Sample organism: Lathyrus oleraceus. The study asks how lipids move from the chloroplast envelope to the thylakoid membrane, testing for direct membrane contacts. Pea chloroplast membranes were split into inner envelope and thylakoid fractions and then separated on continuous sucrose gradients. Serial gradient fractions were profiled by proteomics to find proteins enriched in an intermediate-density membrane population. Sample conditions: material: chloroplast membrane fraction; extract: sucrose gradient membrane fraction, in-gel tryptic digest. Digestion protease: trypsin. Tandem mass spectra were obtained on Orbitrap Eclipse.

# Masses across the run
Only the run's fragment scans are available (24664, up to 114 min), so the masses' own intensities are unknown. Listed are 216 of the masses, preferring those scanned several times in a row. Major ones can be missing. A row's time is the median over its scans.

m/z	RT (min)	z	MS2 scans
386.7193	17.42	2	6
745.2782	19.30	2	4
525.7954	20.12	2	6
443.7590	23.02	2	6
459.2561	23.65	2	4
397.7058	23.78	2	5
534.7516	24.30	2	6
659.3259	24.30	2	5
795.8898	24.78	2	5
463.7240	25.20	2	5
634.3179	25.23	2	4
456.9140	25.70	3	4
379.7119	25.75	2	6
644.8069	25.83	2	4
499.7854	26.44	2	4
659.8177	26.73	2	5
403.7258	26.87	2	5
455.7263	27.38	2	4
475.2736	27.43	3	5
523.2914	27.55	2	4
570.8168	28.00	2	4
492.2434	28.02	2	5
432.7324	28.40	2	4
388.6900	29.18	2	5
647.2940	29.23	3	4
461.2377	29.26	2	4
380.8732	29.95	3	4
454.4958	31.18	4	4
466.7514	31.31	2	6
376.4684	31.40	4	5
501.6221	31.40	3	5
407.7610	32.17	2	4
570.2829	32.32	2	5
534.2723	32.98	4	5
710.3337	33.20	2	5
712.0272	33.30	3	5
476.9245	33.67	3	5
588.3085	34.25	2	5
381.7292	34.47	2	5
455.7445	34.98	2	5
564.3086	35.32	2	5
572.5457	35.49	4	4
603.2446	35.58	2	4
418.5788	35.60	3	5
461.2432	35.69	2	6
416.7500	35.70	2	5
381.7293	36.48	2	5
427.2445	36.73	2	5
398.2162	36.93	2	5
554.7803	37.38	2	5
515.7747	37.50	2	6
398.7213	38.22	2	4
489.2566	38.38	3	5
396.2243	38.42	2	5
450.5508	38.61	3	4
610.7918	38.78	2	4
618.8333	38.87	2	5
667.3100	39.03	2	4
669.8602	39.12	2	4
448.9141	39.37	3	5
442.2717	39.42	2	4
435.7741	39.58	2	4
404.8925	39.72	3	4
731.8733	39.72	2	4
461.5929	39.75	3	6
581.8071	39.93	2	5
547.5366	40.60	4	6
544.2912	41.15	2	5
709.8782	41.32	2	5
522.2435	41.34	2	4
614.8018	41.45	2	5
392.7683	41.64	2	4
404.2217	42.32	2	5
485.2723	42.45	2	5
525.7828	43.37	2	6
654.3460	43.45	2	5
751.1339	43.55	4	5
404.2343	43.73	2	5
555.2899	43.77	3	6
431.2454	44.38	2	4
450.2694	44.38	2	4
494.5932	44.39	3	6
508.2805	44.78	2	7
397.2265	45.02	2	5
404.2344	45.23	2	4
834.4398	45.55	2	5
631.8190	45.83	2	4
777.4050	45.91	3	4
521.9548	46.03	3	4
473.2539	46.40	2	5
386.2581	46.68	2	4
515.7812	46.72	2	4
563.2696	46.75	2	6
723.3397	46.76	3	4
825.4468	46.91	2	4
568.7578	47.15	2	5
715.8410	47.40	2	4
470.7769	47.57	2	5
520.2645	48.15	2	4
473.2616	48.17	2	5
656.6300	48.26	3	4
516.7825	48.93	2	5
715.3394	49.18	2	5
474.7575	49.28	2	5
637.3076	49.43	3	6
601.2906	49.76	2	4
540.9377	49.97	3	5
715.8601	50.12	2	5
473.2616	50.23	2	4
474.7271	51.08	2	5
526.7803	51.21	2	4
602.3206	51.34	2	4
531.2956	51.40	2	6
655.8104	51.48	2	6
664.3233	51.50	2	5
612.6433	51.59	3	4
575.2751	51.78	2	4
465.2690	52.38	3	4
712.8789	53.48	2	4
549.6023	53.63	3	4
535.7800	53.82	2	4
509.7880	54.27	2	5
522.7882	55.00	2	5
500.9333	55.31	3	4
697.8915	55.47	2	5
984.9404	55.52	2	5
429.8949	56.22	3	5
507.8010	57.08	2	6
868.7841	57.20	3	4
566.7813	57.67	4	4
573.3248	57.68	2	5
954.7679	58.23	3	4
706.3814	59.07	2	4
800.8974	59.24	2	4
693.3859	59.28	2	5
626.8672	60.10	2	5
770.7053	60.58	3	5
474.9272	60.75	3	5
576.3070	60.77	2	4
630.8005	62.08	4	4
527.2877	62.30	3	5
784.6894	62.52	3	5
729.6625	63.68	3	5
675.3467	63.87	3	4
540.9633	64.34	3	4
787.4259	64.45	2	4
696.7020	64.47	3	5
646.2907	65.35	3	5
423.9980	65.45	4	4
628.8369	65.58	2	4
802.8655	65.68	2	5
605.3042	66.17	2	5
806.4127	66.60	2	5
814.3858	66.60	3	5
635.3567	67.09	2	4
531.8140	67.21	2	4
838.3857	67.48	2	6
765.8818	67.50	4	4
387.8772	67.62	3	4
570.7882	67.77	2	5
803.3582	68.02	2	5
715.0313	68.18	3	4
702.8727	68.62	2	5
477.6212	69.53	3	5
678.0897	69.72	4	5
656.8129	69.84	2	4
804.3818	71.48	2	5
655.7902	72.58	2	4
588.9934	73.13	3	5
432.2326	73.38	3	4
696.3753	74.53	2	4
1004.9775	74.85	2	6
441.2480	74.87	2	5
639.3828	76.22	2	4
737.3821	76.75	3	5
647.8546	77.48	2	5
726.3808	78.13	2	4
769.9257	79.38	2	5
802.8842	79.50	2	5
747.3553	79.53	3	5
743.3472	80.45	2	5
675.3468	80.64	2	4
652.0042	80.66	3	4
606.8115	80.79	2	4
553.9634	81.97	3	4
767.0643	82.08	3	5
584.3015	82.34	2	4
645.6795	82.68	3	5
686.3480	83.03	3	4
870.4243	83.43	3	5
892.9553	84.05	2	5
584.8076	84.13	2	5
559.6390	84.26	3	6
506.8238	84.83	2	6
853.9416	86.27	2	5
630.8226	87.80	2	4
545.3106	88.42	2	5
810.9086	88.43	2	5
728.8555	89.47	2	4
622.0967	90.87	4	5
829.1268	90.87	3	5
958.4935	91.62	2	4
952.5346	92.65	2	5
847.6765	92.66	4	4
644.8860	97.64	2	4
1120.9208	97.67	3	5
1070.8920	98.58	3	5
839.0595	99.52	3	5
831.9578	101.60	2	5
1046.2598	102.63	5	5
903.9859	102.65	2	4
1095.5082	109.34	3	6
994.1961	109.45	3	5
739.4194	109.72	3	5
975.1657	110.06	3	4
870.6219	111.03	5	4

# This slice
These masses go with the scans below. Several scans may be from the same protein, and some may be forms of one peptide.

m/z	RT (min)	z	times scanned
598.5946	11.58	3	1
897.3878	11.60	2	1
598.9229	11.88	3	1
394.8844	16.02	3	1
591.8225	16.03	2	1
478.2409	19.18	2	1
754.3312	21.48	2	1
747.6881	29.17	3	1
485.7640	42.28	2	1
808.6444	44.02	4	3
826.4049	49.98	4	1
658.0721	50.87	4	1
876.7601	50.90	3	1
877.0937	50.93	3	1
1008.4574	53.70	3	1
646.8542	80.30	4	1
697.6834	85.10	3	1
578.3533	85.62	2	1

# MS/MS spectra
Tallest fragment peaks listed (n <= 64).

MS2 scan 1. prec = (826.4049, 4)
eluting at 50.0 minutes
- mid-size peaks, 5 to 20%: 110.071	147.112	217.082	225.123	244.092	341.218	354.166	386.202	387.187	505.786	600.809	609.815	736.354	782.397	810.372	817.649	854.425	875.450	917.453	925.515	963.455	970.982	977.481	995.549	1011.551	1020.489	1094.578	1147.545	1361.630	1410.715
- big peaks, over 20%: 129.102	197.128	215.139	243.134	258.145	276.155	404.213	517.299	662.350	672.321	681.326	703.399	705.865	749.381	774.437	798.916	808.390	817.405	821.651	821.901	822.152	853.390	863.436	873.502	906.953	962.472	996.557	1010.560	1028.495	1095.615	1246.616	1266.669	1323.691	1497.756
Sequences that fit: {"ELESSKKDETVDQSEVSSPSEHVASVIQEK selected as M+1": "99%"}
Protein: Uncharacterized protein (KIW84_052904, A0A9D4WRB0)
Fragment assignments: {"y14++": 749.381, "y7": 774.437, "a2": 215.139, "y12++": 662.350, "y17++": 906.953, "y15++": 798.916, "y16++": 863.436, "y12": 1323.691, "y8": 873.502, "b12++": 681.326, "y19++": 1028.495, "y13++": 705.865, "y1-H2O": 129.102, "prec-NH3++++": 821.901, "prec-NH3++++ 13C": 822.152, "y6": 703.399, "y18-NH3++": 962.472, "y9": 1010.560, "b12-H2O++": 672.321, "y4": 517.299, "prec-H2O++++": 821.651, "b15++": 853.390, "b2": 243.134, "y2": 276.155, "y14": 1497.756, "y3": 404.213, "b11": 1246.616, "y2-H2O": 258.145, "y28+++": 1020.489, "b2-H2O": 225.123, "y9++": 505.786, "y3-NH3": 387.187, "internal-ES": 217.082, "y3-H2O": 386.202, "y1": 147.112, "b3-H2O": 354.166, "y16-H2O++": 854.425, "b8": 917.453, "imm. H": 110.071, "b22+++": 810.372, "y18++": 970.982, "internal-DQ": 244.092, "y13": 1410.715, "internal-VIQ": 341.218, "b10": 1147.545, "b13-H2O++": 736.354, "y27+++": 977.481}

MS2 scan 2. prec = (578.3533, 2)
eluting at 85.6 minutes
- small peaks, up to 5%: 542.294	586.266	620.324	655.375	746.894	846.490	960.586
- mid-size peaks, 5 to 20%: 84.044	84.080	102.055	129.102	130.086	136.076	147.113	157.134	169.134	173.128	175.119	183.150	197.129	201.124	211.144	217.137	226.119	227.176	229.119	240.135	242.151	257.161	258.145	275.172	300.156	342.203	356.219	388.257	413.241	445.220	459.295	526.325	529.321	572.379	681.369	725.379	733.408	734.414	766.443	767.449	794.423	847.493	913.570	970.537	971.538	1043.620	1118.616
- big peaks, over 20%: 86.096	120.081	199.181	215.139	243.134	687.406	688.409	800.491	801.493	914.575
Sequences that fit: {"LELIDLAIQK": "99%"}
Protein: Uncharacterized protein (KIW84_052904, A0A9D4WRB0)
Fragment assignments: {"b2": 243.134, "a2": 215.139, "imm. L/I": 86.096, "y6": 687.406, "internal-LI-CO": 199.181, "y7": 800.491, "internal-IDLA": 413.241, "b3": 356.219, "y8": 913.570, "y2": 275.172, "y1-H2O": 129.102, "y5": 572.379, "y3": 388.257, "y2-NH3": 258.145, "internal-DLA": 300.156, "y4": 459.295, "y1": 147.113, "internal-IQ": 242.151, "y2-H2O": 257.161, "internal-LID": 342.203, "y1-NH3": 130.086, "internal-ID": 229.119, "internal-ID-CO": 201.124, "internal-LI": 227.176, "imm. K-NH3": 84.080, "imm. E": 102.055, "imm. E-H2O": 84.044}

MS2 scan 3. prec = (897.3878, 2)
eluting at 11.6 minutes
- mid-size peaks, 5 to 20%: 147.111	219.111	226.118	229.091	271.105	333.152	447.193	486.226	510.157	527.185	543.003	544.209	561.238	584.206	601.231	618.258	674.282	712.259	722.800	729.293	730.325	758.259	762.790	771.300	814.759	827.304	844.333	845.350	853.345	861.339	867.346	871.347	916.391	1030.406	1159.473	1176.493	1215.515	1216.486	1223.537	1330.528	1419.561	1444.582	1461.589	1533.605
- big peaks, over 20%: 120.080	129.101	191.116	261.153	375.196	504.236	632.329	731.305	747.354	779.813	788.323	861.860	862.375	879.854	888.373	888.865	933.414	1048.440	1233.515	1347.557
Sequences that fit: {"AFNNNGQDADDKENNK": "99%"}
Protein: Uncharacterized protein (KIW84_052904, A0A9D4WRB0)
Fragment assignments: {"prec-NH3++": 888.865, "y11": 1233.515, "y14++": 788.323, "y9": 1048.440, "y8": 933.414, "a2": 191.116, "y5": 632.329, "y6": 747.354, "y14-NH3++": 779.813, "y3": 375.196, "y4": 504.236, "y7": 862.375, "y13++": 731.305, "imm. F": 120.080, "y12": 1347.557, "y1-H2O": 129.101, "y2": 261.153, "y15++": 861.860, "prec-H2O++": 888.373, "internal-NN": 229.091, "y12++": 674.282, "b2": 219.111, "y10-NH3": 1159.473, "y4-H2O": 486.226, "y15-NH3++": 853.345, "y11-NH3": 1216.486, "b3": 333.152, "y10": 1176.493, "b6-NH3": 601.231, "y7-NH3": 845.350, "b5": 561.238, "y12-NH3": 1330.528, "y13": 1461.589, "b8": 861.339, "y13-NH3++": 722.800, "y11-H2O": 1215.515, "b5-NH3": 544.209, "b4": 447.193, "b6": 618.258, "y1": 147.111, "y6-NH3": 730.325, "y13-NH3": 1444.582, "y8-NH3": 916.391, "b13": 1419.561, "b14": 1533.605, "b7-NH3": 729.293}

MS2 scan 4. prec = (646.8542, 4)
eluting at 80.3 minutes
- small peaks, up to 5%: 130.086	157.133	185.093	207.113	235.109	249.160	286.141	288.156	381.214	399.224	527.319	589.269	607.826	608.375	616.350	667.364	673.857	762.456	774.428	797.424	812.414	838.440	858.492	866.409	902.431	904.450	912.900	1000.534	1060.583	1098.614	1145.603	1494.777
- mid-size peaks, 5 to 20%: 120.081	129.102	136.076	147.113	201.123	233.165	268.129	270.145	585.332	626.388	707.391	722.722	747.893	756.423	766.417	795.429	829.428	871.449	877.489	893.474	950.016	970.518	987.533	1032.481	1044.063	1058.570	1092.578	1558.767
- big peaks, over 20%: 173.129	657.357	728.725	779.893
Sequences that fit: {"SLSLPSTIKVPDM(ox)TKVDVPNLGEK": "99%"}
Protein: Uncharacterized protein (KIW84_052904, A0A9D4WRB0)
Fragment assignments: {"a2": 173.129, "y20+++": 728.725, "y14++": 779.893, "y6": 657.357, "y22+++": 795.429, "b2": 201.123, "y16++": 893.474, "y1-H2O": 129.102, "y20++": 1092.578, "y9": 970.518, "y8": 871.449, "y15++": 829.428, "y7": 756.423, "y21+++": 766.417, "internal-PSTIKV": 626.388, "b3-H2O": 270.145, "y17++": 950.016, "y14": 1558.767, "y14-CH4SO++": 747.893, "internal-PST-H2O": 268.129, "y19++": 1044.063, "y1": 147.113, "b3": 288.156, "internal-PST": 286.141, "y18++": 1000.534, "internal-PSTIK": 527.319, "y12++": 673.857, "internal-LPST": 399.224, "y10": 1098.614, "y18+++": 667.364, "y20-CH4SO++": 1060.583, "internal-PS": 185.093, "internal-PDM(ox)TK": 589.269, "y14-CH4SO": 1494.777, "y15-CH4SO++": 797.424, "y1-NH3": 130.086}

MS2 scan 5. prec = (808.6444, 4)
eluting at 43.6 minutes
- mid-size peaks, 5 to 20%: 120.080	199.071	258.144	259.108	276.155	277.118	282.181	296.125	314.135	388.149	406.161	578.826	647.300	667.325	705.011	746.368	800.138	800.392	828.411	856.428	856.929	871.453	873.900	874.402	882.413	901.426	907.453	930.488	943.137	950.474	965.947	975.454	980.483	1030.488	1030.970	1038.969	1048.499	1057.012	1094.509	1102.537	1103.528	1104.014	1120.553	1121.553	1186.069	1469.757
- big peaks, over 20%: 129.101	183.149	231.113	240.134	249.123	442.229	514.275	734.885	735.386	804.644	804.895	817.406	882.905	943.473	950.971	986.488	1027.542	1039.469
Sequences that fit: {"EFESELKKEPDSTGGEPSEKPIAVNEQEK": "99%"}
Protein: Sec-independent protein translocase protein TATA, chloroplastic (KIW84_030328, A0A9D5AZ57)
Fragment assignments: {"y9": 1027.542, "y1-H2O": 129.101, "a2": 249.123, "y7": 817.406, "y9++": 514.275, "y13++ 13C": 735.386, "y13++": 734.885, "internal-PSEK": 442.229, "y18++ 13C": 950.971, "y16++ 13C": 856.929, "b9-NH3": 1103.528, "y6": 746.368, "y8": 930.488, "y5": 647.300, "b2": 277.118, "b2-H2O": 259.108, "y16++": 856.428, "b9": 1120.553, "imm. F": 120.080, "internal-EPS": 314.135, "b20-NH3++": 1094.509, "internal-EPS-H2O": 296.125, "b3-H2O": 388.149, "y18++": 950.474, "y2": 276.155, "y2-H2O": 258.144, "b19++": 1038.969, "b9-H2O": 1102.537, "b3": 406.161, "internal-PIA": 282.181}

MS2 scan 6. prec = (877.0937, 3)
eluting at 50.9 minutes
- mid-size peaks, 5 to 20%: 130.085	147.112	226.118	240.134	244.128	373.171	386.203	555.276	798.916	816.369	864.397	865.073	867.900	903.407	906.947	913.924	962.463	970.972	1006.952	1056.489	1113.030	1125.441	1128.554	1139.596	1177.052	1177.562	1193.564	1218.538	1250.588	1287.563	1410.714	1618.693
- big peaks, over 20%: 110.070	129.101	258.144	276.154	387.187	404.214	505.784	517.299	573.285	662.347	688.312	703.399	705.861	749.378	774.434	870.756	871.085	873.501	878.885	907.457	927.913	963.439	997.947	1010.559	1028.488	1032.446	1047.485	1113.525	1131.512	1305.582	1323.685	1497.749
Sequences that fit: {"KDETVDQSEVSSPSEHVASVIQEK selected as M+1": "99%"}
Protein: Uncharacterized protein (KIW84_052904, A0A9D4WRB0)
Fragment assignments: {"y7": 774.434, "y12++": 662.347, "prec-NH3+++": 871.085, "y12": 1323.685, "y1-H2O": 129.101, "y8": 873.501, "b6": 688.312, "b9": 1032.446, "y9": 1010.559, "y19++": 1028.488, "b5": 573.285, "y9++": 505.784, "prec-H2O+++": 870.756, "y2": 276.154, "b12": 1305.582, "y3-NH3": 387.187, "b20-H2O++": 1047.485, "y4": 517.299, "b21++ 13C": 1113.525, "b17++": 927.913, "y3": 404.214, "y14++": 749.378, "b19-H2O++": 997.947, "b10": 1131.512, "y14": 1497.749, "y6": 703.399, "y2-H2O": 258.144, "b18++": 963.439, "y13++": 705.861, "imm. H": 110.070, "y17++ 13C": 907.457, "y1": 147.112, "y3-H2O": 386.203, "b22++ 13C": 1177.562, "b7": 816.369, "b15": 1618.693, "y17++": 906.947, "b2": 244.128, "y18-NH3++": 962.463, "b21++": 1113.030, "y23++": 1250.588, "b8": 903.407, "b20++": 1056.489, "y15++": 798.916, "y13": 1410.714, "b11": 1218.538, "b19++": 1006.952, "y18++": 970.972, "b3": 373.171, "y1-NH3": 130.085, "y21++": 1128.554, "y10": 1139.596, "b5-H2O": 555.276, "b22++": 1177.052, "b12-H2O": 1287.563, "b2-H2O": 226.118}

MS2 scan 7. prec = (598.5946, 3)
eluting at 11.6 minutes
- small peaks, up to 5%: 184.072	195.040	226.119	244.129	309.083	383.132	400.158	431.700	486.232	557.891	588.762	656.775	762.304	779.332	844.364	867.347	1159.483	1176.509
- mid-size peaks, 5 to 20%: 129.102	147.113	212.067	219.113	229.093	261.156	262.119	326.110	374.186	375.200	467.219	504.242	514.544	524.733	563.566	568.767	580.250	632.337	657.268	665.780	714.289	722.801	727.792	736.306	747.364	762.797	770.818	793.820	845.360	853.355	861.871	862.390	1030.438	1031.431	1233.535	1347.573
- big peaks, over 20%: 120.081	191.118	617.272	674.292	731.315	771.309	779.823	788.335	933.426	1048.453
Same neutral mass as scan 3, in a different charge state and at about the same time. Shared peaks include that scan's y9, y10, y11, y12, y12++, y13++, y14++ and y15++.
Sequences that fit: {"AFNNNGQDADDKENNK": "99%"}
Protein: Uncharacterized protein (KIW84_052904, A0A9D4WRB0)
Fragment assignments: {"imm. F": 120.081, "a2": 191.118, "y14++": 788.335, "y14-NH3++": 779.823, "y11++": 617.272, "y12++": 674.292, "y13++": 731.315, "y9": 1048.453, "y8": 933.426, "y13-NH3++": 722.801, "y7": 862.390, "y1-H2O": 129.102, "internal-NN": 229.093, "y4": 504.242, "y6": 747.364, "y12-NH3++": 665.780, "y3": 375.200, "y5": 632.337, "b2": 219.113, "y11": 1233.535, "y8++": 467.219, "y6++": 374.186, "y9++": 524.733, "y2": 261.156, "y10-NH3++": 580.250, "internal-FN": 262.119, "y1": 147.113, "y9-NH3": 1031.431, "y9-H2O": 1030.438, "y7-NH3": 845.360, "y12": 1347.573, "y15-NH3++": 853.355, "y15++": 861.871, "y14-H2O++": 779.332, "y7++": 431.700, "y10++": 588.762, "y4-H2O": 486.232, "y10-NH3": 1159.483, "y2-NH3": 244.129, "y10": 1176.509, "internal-NNNG": 400.158}

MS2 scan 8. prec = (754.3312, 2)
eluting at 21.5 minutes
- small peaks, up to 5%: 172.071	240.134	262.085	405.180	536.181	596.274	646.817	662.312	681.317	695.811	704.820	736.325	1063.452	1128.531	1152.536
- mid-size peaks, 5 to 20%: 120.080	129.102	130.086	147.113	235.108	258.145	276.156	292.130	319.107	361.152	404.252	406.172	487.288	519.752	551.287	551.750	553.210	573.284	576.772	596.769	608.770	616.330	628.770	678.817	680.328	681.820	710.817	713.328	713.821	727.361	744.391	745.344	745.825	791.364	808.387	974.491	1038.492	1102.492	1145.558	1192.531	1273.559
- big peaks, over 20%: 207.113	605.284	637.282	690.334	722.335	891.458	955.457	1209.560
Sequences that fit: {"SFGNM(ox)FQEM(ox)KEK": "99%"}
Protein: Uncharacterized protein (KIW84_052904, A0A9D4WRB0)
Fragment assignments: {"a2": 207.113, "prec-CH4SO++": 722.335, "y10-CH4SO++": 605.284, "y7": 955.457, "y10++": 637.282, "y10-CH4SO": 1209.560, "y7-CH4SO": 891.458, "b2": 235.108, "y5": 680.328, "y1-H2O": 129.102, "y6": 808.387, "y8-CH4SO": 1038.492, "y4": 551.287, "y11-CH4SO++": 678.817, "y1": 147.113, "imm. F": 120.080, "y11++": 710.817, "y3": 404.252, "y2": 276.156, "y10": 1273.559, "y9-CH4SO++": 576.772, "y2-H2O": 258.145, "y5-CH4SO": 616.330, "b3": 292.130, "y9++": 608.770, "y6-CH4SO": 744.391, "y8-CH4SO++": 519.752, "y4-CH4SO": 487.288, "b5": 553.210, "y8": 1102.492, "b4": 406.172, "y6-NH3": 791.364, "prec-NH3++": 745.825, "y1-NH3": 130.086, "y10-NH3++": 628.770, "y8++": 551.750, "internal-GNM(ox)": 319.107, "y5-H2O": 662.312, "b5-NH3": 536.181, "y9-CH4SO": 1152.536, "internal-NM(ox)": 262.085, "internal-GN": 172.071, "internal-FQE": 405.180}

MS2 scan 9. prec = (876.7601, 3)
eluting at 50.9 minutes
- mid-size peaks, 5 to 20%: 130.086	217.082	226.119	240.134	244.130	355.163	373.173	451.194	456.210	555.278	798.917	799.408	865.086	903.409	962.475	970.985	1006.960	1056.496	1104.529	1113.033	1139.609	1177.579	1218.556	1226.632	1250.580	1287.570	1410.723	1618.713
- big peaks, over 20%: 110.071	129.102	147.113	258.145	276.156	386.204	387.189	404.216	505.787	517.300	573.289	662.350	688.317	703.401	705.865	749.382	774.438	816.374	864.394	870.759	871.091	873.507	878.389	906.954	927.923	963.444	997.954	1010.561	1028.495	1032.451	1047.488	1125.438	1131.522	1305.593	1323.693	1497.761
Sequences that fit: {"KDETVDQSEVSSPSEHVASVIQEK": "99%"}
Protein: Uncharacterized protein (KIW84_052904, A0A9D4WRB0)
Fragment assignments: {"y7": 774.438, "prec-NH3+++": 871.091, "y12": 1323.693, "y12++": 662.350, "b16++": 878.389, "y8": 873.507, "y1-H2O": 129.102, "b9": 1032.451, "b6": 688.317, "y19++": 1028.495, "y9": 1010.561, "b17++": 927.923, "y6": 703.401, "y4": 517.300, "b12": 1305.593, "y14": 1497.761, "b10": 1131.522, "y14++": 749.382, "y3": 404.216, "b5": 573.289, "y3-NH3": 387.189, "prec-H2O+++": 870.759, "y2": 276.156, "y17++": 906.954, "b20-H2O++": 1047.488, "b18++": 963.444, "y9++": 505.787, "y2-H2O": 258.145, "b19-H2O++": 997.954, "y13++": 705.865, "imm. H": 110.071, "b7": 816.374, "y1": 147.113, "y3-H2O": 386.204, "b19++": 1006.960, "b2": 244.130, "b21++": 1113.033, "b8": 903.409, "y13": 1410.723, "y18-NH3++": 962.475, "b15": 1618.713, "y18++": 970.985, "y11": 1226.632, "b5-H2O": 555.278, "b12-H2O": 1287.570, "y15++": 798.917, "y1-NH3": 130.086, "b20++": 1056.496, "b3": 373.173, "b11": 1218.556, "b2-H2O": 226.119, "b21-NH3++": 1104.529, "internal-SE": 217.082, "y10": 1139.609, "b4-H2O": 456.210, "internal-PSEH": 451.194, "b3-H2O": 355.163}

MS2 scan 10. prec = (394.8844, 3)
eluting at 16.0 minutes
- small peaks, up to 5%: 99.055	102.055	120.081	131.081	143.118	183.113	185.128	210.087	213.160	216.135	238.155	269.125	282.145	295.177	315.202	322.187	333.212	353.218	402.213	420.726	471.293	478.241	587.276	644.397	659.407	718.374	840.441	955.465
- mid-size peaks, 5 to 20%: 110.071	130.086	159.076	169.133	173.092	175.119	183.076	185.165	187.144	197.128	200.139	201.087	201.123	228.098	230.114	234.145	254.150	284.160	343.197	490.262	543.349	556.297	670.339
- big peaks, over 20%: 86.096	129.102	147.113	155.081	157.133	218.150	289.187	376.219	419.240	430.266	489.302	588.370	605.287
Sequences that fit: {"VKDGINHPFR": "99%"}
Protein: Uncharacterized protein (KIW84_052904, A0A9D4WRB0)
Fragment assignments: {"imm. L/I": 86.096, "y3": 419.240, "y1": 175.119, "y5": 670.339, "imm. H": 110.071, "y4": 556.297, "b3": 343.197, "y8++": 478.241, "y8": 955.465, "y7": 840.441, "y3-NH3": 402.213, "a3": 315.202, "y7++": 420.726, "imm. F": 120.081, "y2": 322.187}
Further peaks fit a co-eluting peptide: EAVISAAK, charge 2, m/z 394.73; its peaks: y1 147.113, b2 201.087, y2 218.150, y3 289.187, y4 376.219, y5 489.302, y6 588.370, y7 659.407

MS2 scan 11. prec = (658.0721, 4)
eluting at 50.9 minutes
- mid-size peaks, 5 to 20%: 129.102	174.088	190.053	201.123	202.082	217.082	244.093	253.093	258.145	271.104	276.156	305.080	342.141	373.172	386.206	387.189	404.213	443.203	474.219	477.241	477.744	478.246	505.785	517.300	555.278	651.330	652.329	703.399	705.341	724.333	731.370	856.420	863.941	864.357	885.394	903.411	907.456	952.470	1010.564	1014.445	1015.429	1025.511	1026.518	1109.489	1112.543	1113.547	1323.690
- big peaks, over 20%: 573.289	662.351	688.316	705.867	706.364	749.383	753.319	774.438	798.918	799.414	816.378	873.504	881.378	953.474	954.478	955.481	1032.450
Sequences that fit: {"KDETVDQSEVSSPSEHVASVIQEK selected as M+1": "99%"}
Protein: Uncharacterized protein (KIW84_052904, A0A9D4WRB0)
Fragment assignments: {"y12++": 662.351, "y14++": 749.383, "y15++ 13C": 799.414, "y7": 774.438, "y15++": 798.918, "b9": 1032.450, "b6": 688.316, "y13++ 13C": 706.364, "b5": 573.289, "y13++": 705.867, "y8": 873.504, "b7": 816.378, "b8-H2O": 885.394, "y9": 1010.564, "y4": 517.300, "y12": 1323.690, "b8-H2O++": 443.203, "b8": 903.411, "y6": 703.399, "y2": 276.156, "b5-H2O": 555.278, "y1-H2O": 129.102, "y3": 404.213, "y3-NH3": 387.189, "internal-TV": 201.123, "internal-DQ": 244.093, "internal-SE": 217.082, "y3-H2O": 386.206, "b9-H2O": 1014.445, "y9++": 505.785, "b9-NH3": 1015.429, "b3": 373.172, "y2-H2O": 258.145, "b4": 474.219}

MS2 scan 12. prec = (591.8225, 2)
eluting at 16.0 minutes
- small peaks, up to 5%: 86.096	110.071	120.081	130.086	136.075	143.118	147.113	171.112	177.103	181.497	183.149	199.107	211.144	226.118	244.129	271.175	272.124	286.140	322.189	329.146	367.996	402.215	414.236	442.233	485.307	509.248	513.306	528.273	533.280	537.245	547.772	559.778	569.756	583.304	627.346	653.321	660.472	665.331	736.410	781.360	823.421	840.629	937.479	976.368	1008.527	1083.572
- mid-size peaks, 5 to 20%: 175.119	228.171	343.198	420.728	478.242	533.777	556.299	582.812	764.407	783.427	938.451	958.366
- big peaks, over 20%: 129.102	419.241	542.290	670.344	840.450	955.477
The same neutral mass as scan 10, in a different charge state and at about the same time. Shared peaks include scan 10's y2, y3, y4, y5, y7, y7++, y8 and y8++.
Sequences that fit: {"VKDGINHPFR": "99%"}
Protein: Uncharacterized protein (KIW84_052904, A0A9D4WRB0)
Fragment assignments: {"y8": 955.477, "y9++": 542.290, "y7": 840.450, "y3": 419.241, "y5": 670.344, "y8++": 478.242, "y4": 556.299, "b2": 228.171, "y7++": 420.728, "y9-NH3++": 533.777, "y1": 175.119, "b7": 764.407, "b3": 343.198, "y8-NH3": 938.451, "y6": 783.427, "y9-H2O++": 533.280, "a5": 485.307, "y5-NH3": 653.321, "a7": 736.410, "imm. L/I": 86.096, "internal-KD": 244.129, "y3-NH3": 402.215, "b9": 1008.527, "y7-NH3": 823.421, "y2": 322.189, "internal-GI-CO": 143.118, "b6": 627.346, "b5": 513.306, "imm. F": 120.081, "y9": 1083.572, "internal-KDGI": 414.236, "b2-NH3": 211.144, "internal-DGI": 286.140, "imm. H": 110.071, "internal-GI": 171.112}

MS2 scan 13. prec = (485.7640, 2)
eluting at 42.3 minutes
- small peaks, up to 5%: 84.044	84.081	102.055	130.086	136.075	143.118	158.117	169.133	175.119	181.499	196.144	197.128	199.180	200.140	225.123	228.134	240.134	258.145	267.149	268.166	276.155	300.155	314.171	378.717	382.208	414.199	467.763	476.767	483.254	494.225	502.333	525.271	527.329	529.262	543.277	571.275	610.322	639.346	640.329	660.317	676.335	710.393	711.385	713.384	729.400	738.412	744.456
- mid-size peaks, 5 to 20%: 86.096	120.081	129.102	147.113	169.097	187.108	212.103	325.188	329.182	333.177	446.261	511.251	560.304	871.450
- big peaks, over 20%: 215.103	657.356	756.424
Against scan 4, this peptide measures about 1613.87 Da lighter. Shared peaks include scan 4's y1, y6, y7 and y8.
Sequences that fit: {"VDVPNLGEK": "99%"}
Protein: Uncharacterized protein (KIW84_052904, A0A9D4WRB0)
Fragment assignments: {"y6": 657.356, "b2": 215.103, "y7": 756.424, "a2": 187.108, "y8": 871.450, "y4": 446.261, "y6++": 329.182, "internal-PN": 212.103, "y5": 560.304, "y3": 333.177, "internal-PNLGE": 511.251, "y1-H2O": 129.102, "internal-PNL": 325.188, "imm. L/I": 86.096, "y1": 147.113, "y6-NH3": 640.329, "imm. K-NH3": 84.081, "internal-VP": 197.128, "y6-H2O": 639.346, "y1-NH3": 130.086, "imm. E-H2O": 84.044, "y2-H2O": 258.145, "internal-PNLG": 382.208, "y2": 276.155, "y5-NH3": 543.277, "y7++": 378.717, "b3": 314.171, "internal-NL": 228.134, "internal-NL-CO": 200.140, "imm. E": 102.055, "internal-VP-CO": 169.133, "y7-H2O": 738.412, "internal-NLGE": 414.199, "b5": 525.271, "internal-LGE": 300.155}

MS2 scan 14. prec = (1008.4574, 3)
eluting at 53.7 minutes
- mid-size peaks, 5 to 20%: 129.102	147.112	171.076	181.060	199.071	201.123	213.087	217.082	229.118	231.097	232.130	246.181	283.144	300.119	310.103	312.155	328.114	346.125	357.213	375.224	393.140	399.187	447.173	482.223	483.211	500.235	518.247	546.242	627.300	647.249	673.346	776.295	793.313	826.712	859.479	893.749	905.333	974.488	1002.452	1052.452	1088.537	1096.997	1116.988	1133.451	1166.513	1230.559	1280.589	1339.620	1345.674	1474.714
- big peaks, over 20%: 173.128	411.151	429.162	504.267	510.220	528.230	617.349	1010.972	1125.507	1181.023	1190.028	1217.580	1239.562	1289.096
Sequences that fit: {"ESETVVEGGDC(cam)KEEEKENDEIIEEVK": "99%"}
Protein: Uncharacterized protein (KIW84_052904, A0A9D4WRB0)
Fragment assignments: {"y21++": 1239.562, "y20++": 1190.028, "y19++": 1125.507, "b4-H2O": 429.162, "b5-H2O": 528.230, "y16++": 1010.972, "y4": 504.267, "y22++": 1289.096, "y10": 1217.580, "y20-H2O++": 1181.023, "internal-TV-CO": 173.128, "y5": 617.349, "b4": 447.173, "y23++": 1339.620, "prec-H2O+++": 1002.452, "b3-H2O": 328.114, "y19-NH3++": 1116.988, "internal-TV": 201.123, "y9": 1088.537, "b2-H2O": 199.071, "y2": 246.181, "y7": 859.479, "y1-H2O": 129.102, "b5": 546.242, "y3": 375.224, "y18++": 1096.997, "b6-H2O": 627.300, "internal-ET-H2O": 213.087, "y1": 147.112, "b3": 346.125, "y11": 1345.674, "a5": 518.247, "internal-ET": 231.097, "b2": 217.082, "y22-NH3++": 1280.589, "y21-H2O++": 1230.559, "y3-H2O": 357.213, "internal-VE": 229.118, "y12": 1474.714, "y11++": 673.346}

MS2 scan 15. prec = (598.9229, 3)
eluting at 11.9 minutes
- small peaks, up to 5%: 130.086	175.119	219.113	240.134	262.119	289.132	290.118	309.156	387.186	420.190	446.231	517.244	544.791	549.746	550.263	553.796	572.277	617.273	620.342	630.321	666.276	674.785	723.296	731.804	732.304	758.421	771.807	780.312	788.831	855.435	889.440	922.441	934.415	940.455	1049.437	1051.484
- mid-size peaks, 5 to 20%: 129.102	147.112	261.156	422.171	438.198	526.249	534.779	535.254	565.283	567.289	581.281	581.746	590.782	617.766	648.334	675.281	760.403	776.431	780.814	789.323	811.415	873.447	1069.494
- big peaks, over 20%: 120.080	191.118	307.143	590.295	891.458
Relative to scan 7, this peptide measures about 0.98 Da heavier. The peaks in common include that scan's b2, y1 and y2. Moved by the same mass, divided by the ion's charge: that scan's y8 to 934.415, y9 to 1049.437, y11++ to 617.766, y12++ to 674.785, y13++ to 731.804.
Sequences that fit: {"AFNNNGQDADDKEN(deam)NK": "80%", "AFNNNGQDADDKENN(deam)K": "5%"}
Protein: Uncharacterized protein (KIW84_052904, A0A9D4WRB0)
Fragment assignments for the leading candidate: {"a2": 191.118, "imm. F": 120.080, "y1-H2O": 129.102, "y11++": 617.766, "y2": 261.156, "y12++ 13C": 675.281, "y1": 147.112, "y12++": 674.785, "y14++": 788.831, "y9": 1049.437, "y8": 934.415, "b2": 219.113, "y1-NH3": 130.086, "y13++": 731.804, "y12-NH3++": 666.276, "y14-NH3++": 780.312, "y13-NH3++": 723.296}

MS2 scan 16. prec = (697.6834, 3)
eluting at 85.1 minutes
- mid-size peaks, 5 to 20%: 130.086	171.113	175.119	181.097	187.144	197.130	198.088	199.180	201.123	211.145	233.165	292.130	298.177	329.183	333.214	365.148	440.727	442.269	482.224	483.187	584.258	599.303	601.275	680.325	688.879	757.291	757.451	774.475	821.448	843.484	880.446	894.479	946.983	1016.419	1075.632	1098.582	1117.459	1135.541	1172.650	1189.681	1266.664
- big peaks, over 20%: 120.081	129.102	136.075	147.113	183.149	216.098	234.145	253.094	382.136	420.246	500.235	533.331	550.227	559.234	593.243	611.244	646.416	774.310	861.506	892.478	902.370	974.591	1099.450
Sequences that fit: {"DHETQYQNTLSQLLSVSK": "99%"}
Protein: Uncharacterized protein (KIW84_052904, A0A9D4WRB0)
Fragment assignments: {"y8": 861.506, "imm. Y": 136.075, "b5": 611.244, "y4": 420.246, "b6": 774.310, "y9": 974.591, "b2": 253.094, "y5": 533.331, "y6": 646.416, "y1-H2O": 129.102, "y2": 234.145, "b7": 902.370, "b9++": 559.234, "internal-NT": 216.098, "b9-H2O": 1099.450, "b9-H2O++": 550.227, "b3": 382.136, "y1": 147.113, "b4": 483.187, "y11": 1189.681, "b8": 1016.419, "y7": 774.475, "internal-NTL": 329.183, "b9": 1117.459, "y10": 1075.632, "internal-QY": 292.130, "y1-NH3": 130.086, "y3": 333.214, "internal-LS": 201.123, "y11-NH3": 1172.650, "internal-LSQL": 442.269, "internal-NT-H2O": 198.088, "y7-NH3": 757.451}

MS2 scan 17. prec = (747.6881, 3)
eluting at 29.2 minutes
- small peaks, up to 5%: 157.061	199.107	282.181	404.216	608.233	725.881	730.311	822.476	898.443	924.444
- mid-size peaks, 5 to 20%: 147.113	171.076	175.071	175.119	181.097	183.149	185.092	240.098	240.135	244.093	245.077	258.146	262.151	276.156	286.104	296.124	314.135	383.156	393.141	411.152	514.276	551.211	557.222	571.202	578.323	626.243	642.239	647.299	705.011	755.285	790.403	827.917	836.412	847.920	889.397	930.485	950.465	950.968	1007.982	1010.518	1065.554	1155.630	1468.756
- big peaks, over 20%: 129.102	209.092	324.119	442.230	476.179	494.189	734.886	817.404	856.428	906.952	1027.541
Against scan 5, this peptide measures about 990.51 Da lighter. Shared peaks include that scan's y5, y7, y8, y9, y9++, y13++, y16++ and y18++.
Sequences that fit: {"EPDSTGGEPSEKPIAVNEQEK": "99%"}
Protein: Sec-independent protein translocase protein TATA, chloroplastic (KIW84_030328, A0A9D5AZ57)
Fragment assignments: {"y9": 1027.541, "y16++": 856.428, "y13++": 734.886, "b2-H2O": 209.092, "y7": 817.404, "y17++": 906.952, "internal-PSEK": 442.230, "y1-H2O": 129.102, "b3-H2O": 324.119, "y5": 647.299, "y18++ 13C": 950.968, "y15++": 827.917, "a3": 314.135, "y9++": 514.276, "y19++": 1007.982, "b4-H2O": 411.152, "y18++": 950.465, "y8": 930.485, "y10": 1155.630, "y10++": 578.323, "y16-NH3++": 847.920, "y13": 1468.756, "y2-H2O": 258.146, "b7-H2O": 626.243, "y1": 147.113, "internal-NE": 244.093, "y2": 276.156, "y9-NH3": 1010.518, "internal-PS": 185.092, "y14-H2O++": 790.403, "b8-H2O": 755.285, "y3": 404.216, "internal-PIA": 282.181, "y17-NH3++": 898.443, "y13-H2O++": 725.881, "a2": 199.107}

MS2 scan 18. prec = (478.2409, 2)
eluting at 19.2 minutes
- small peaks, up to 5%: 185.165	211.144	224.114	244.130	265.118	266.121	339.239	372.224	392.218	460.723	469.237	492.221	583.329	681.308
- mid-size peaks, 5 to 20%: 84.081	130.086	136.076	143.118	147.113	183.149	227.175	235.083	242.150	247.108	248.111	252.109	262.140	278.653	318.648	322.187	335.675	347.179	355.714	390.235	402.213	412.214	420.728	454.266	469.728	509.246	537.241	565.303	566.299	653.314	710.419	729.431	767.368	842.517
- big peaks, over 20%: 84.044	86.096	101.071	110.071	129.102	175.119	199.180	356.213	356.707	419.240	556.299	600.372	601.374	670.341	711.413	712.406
Against scan 12, this peptide measures about 227.16 Da lighter. The peaks in common include scan 12's y1, y2, y3, y4, y5 and y7++. Shifted by that mass: scan 12's b7 to 537.241 (b5 here).
Sequences that fit: {"DGINHPFR": "99%"}
Protein: Uncharacterized protein (KIW84_052904, A0A9D4WRB0)
Fragment assignments: {"imm. L/I": 86.096, "y3": 419.240, "y5": 670.341, "y4": 556.299, "imm. H": 110.071, "y1": 175.119, "y5++": 335.675, "y7++": 420.728, "prec-NH3++": 469.728, "y4++": 278.653, "y5-NH3": 653.314, "a5": 509.246, "b5": 537.241, "y7-NH3++": 412.214, "y3-NH3": 402.213, "y2": 322.187, "prec-H2O++": 469.237, "y6++": 392.218}

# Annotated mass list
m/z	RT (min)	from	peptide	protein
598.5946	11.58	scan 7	AFNNNGQDADDKENNK	Uncharacterized protein (A0A9D4WRB0)
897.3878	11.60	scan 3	AFNNNGQDADDKENNK	Uncharacterized protein (A0A9D4WRB0)
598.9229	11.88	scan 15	AFNNNGQDADDKEN(deam)NK (site uncertain)	Uncharacterized protein (A0A9D4WRB0)
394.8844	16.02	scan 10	VKDGINHPFR	Uncharacterized protein (A0A9D4WRB0)
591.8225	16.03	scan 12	VKDGINHPFR	Uncharacterized protein (A0A9D4WRB0)
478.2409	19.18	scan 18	DGINHPFR	Uncharacterized protein (A0A9D4WRB0)
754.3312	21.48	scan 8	SFGNM(ox)FQEM(ox)KEK	Uncharacterized protein (A0A9D4WRB0)
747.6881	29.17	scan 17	EPDSTGGEPSEKPIAVNEQEK	Sec-independent protein translocase protein TATA, chloroplastic (A0A9D5AZ57)
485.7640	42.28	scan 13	VDVPNLGEK	Uncharacterized protein (A0A9D4WRB0)
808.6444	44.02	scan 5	EFESELKKEPDSTGGEPSEKPIAVNEQEK	Sec-independent protein translocase protein TATA, chloroplastic (A0A9D5AZ57)
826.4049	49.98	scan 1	ELESSKKDETVDQSEVSSPSEHVASVIQEK selected as M+1	Uncharacterized protein (A0A9D4WRB0)
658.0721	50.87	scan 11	KDETVDQSEVSSPSEHVASVIQEK selected as M+1	Uncharacterized protein (A0A9D4WRB0)
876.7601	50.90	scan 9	KDETVDQSEVSSPSEHVASVIQEK	Uncharacterized protein (A0A9D4WRB0)
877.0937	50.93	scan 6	KDETVDQSEVSSPSEHVASVIQEK selected as M+1	Uncharacterized protein (A0A9D4WRB0)
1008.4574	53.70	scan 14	ESETVVEGGDC(cam)KEEEKENDEIIEEVK	Uncharacterized protein (A0A9D4WRB0)
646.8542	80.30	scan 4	SLSLPSTIKVPDM(ox)TKVDVPNLGEK	Uncharacterized protein (A0A9D4WRB0)
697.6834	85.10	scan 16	DHETQYQNTLSQLLSVSK	Uncharacterized protein (A0A9D4WRB0)
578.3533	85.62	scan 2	LELIDLAIQK	Uncharacterized protein (A0A9D4WRB0)

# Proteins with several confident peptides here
- Scans 1, 2, 3, 4, 6, 7, 8, 9, 10, 11, 12, 13, 14, 15, 16 and 18: 11 peptides of Uncharacterized protein (KIW84_052904, A0A9D4WRB0). These scans cover residues 7-16, 27-100 and 134-195 of its 195 residues.
- Scans 5 and 17: 2 peptides of Sec-independent protein translocase protein TATA, chloroplastic (KIW84_030328, A0A9D5AZ57). These scans cover residues 106-134 of its 146 residues.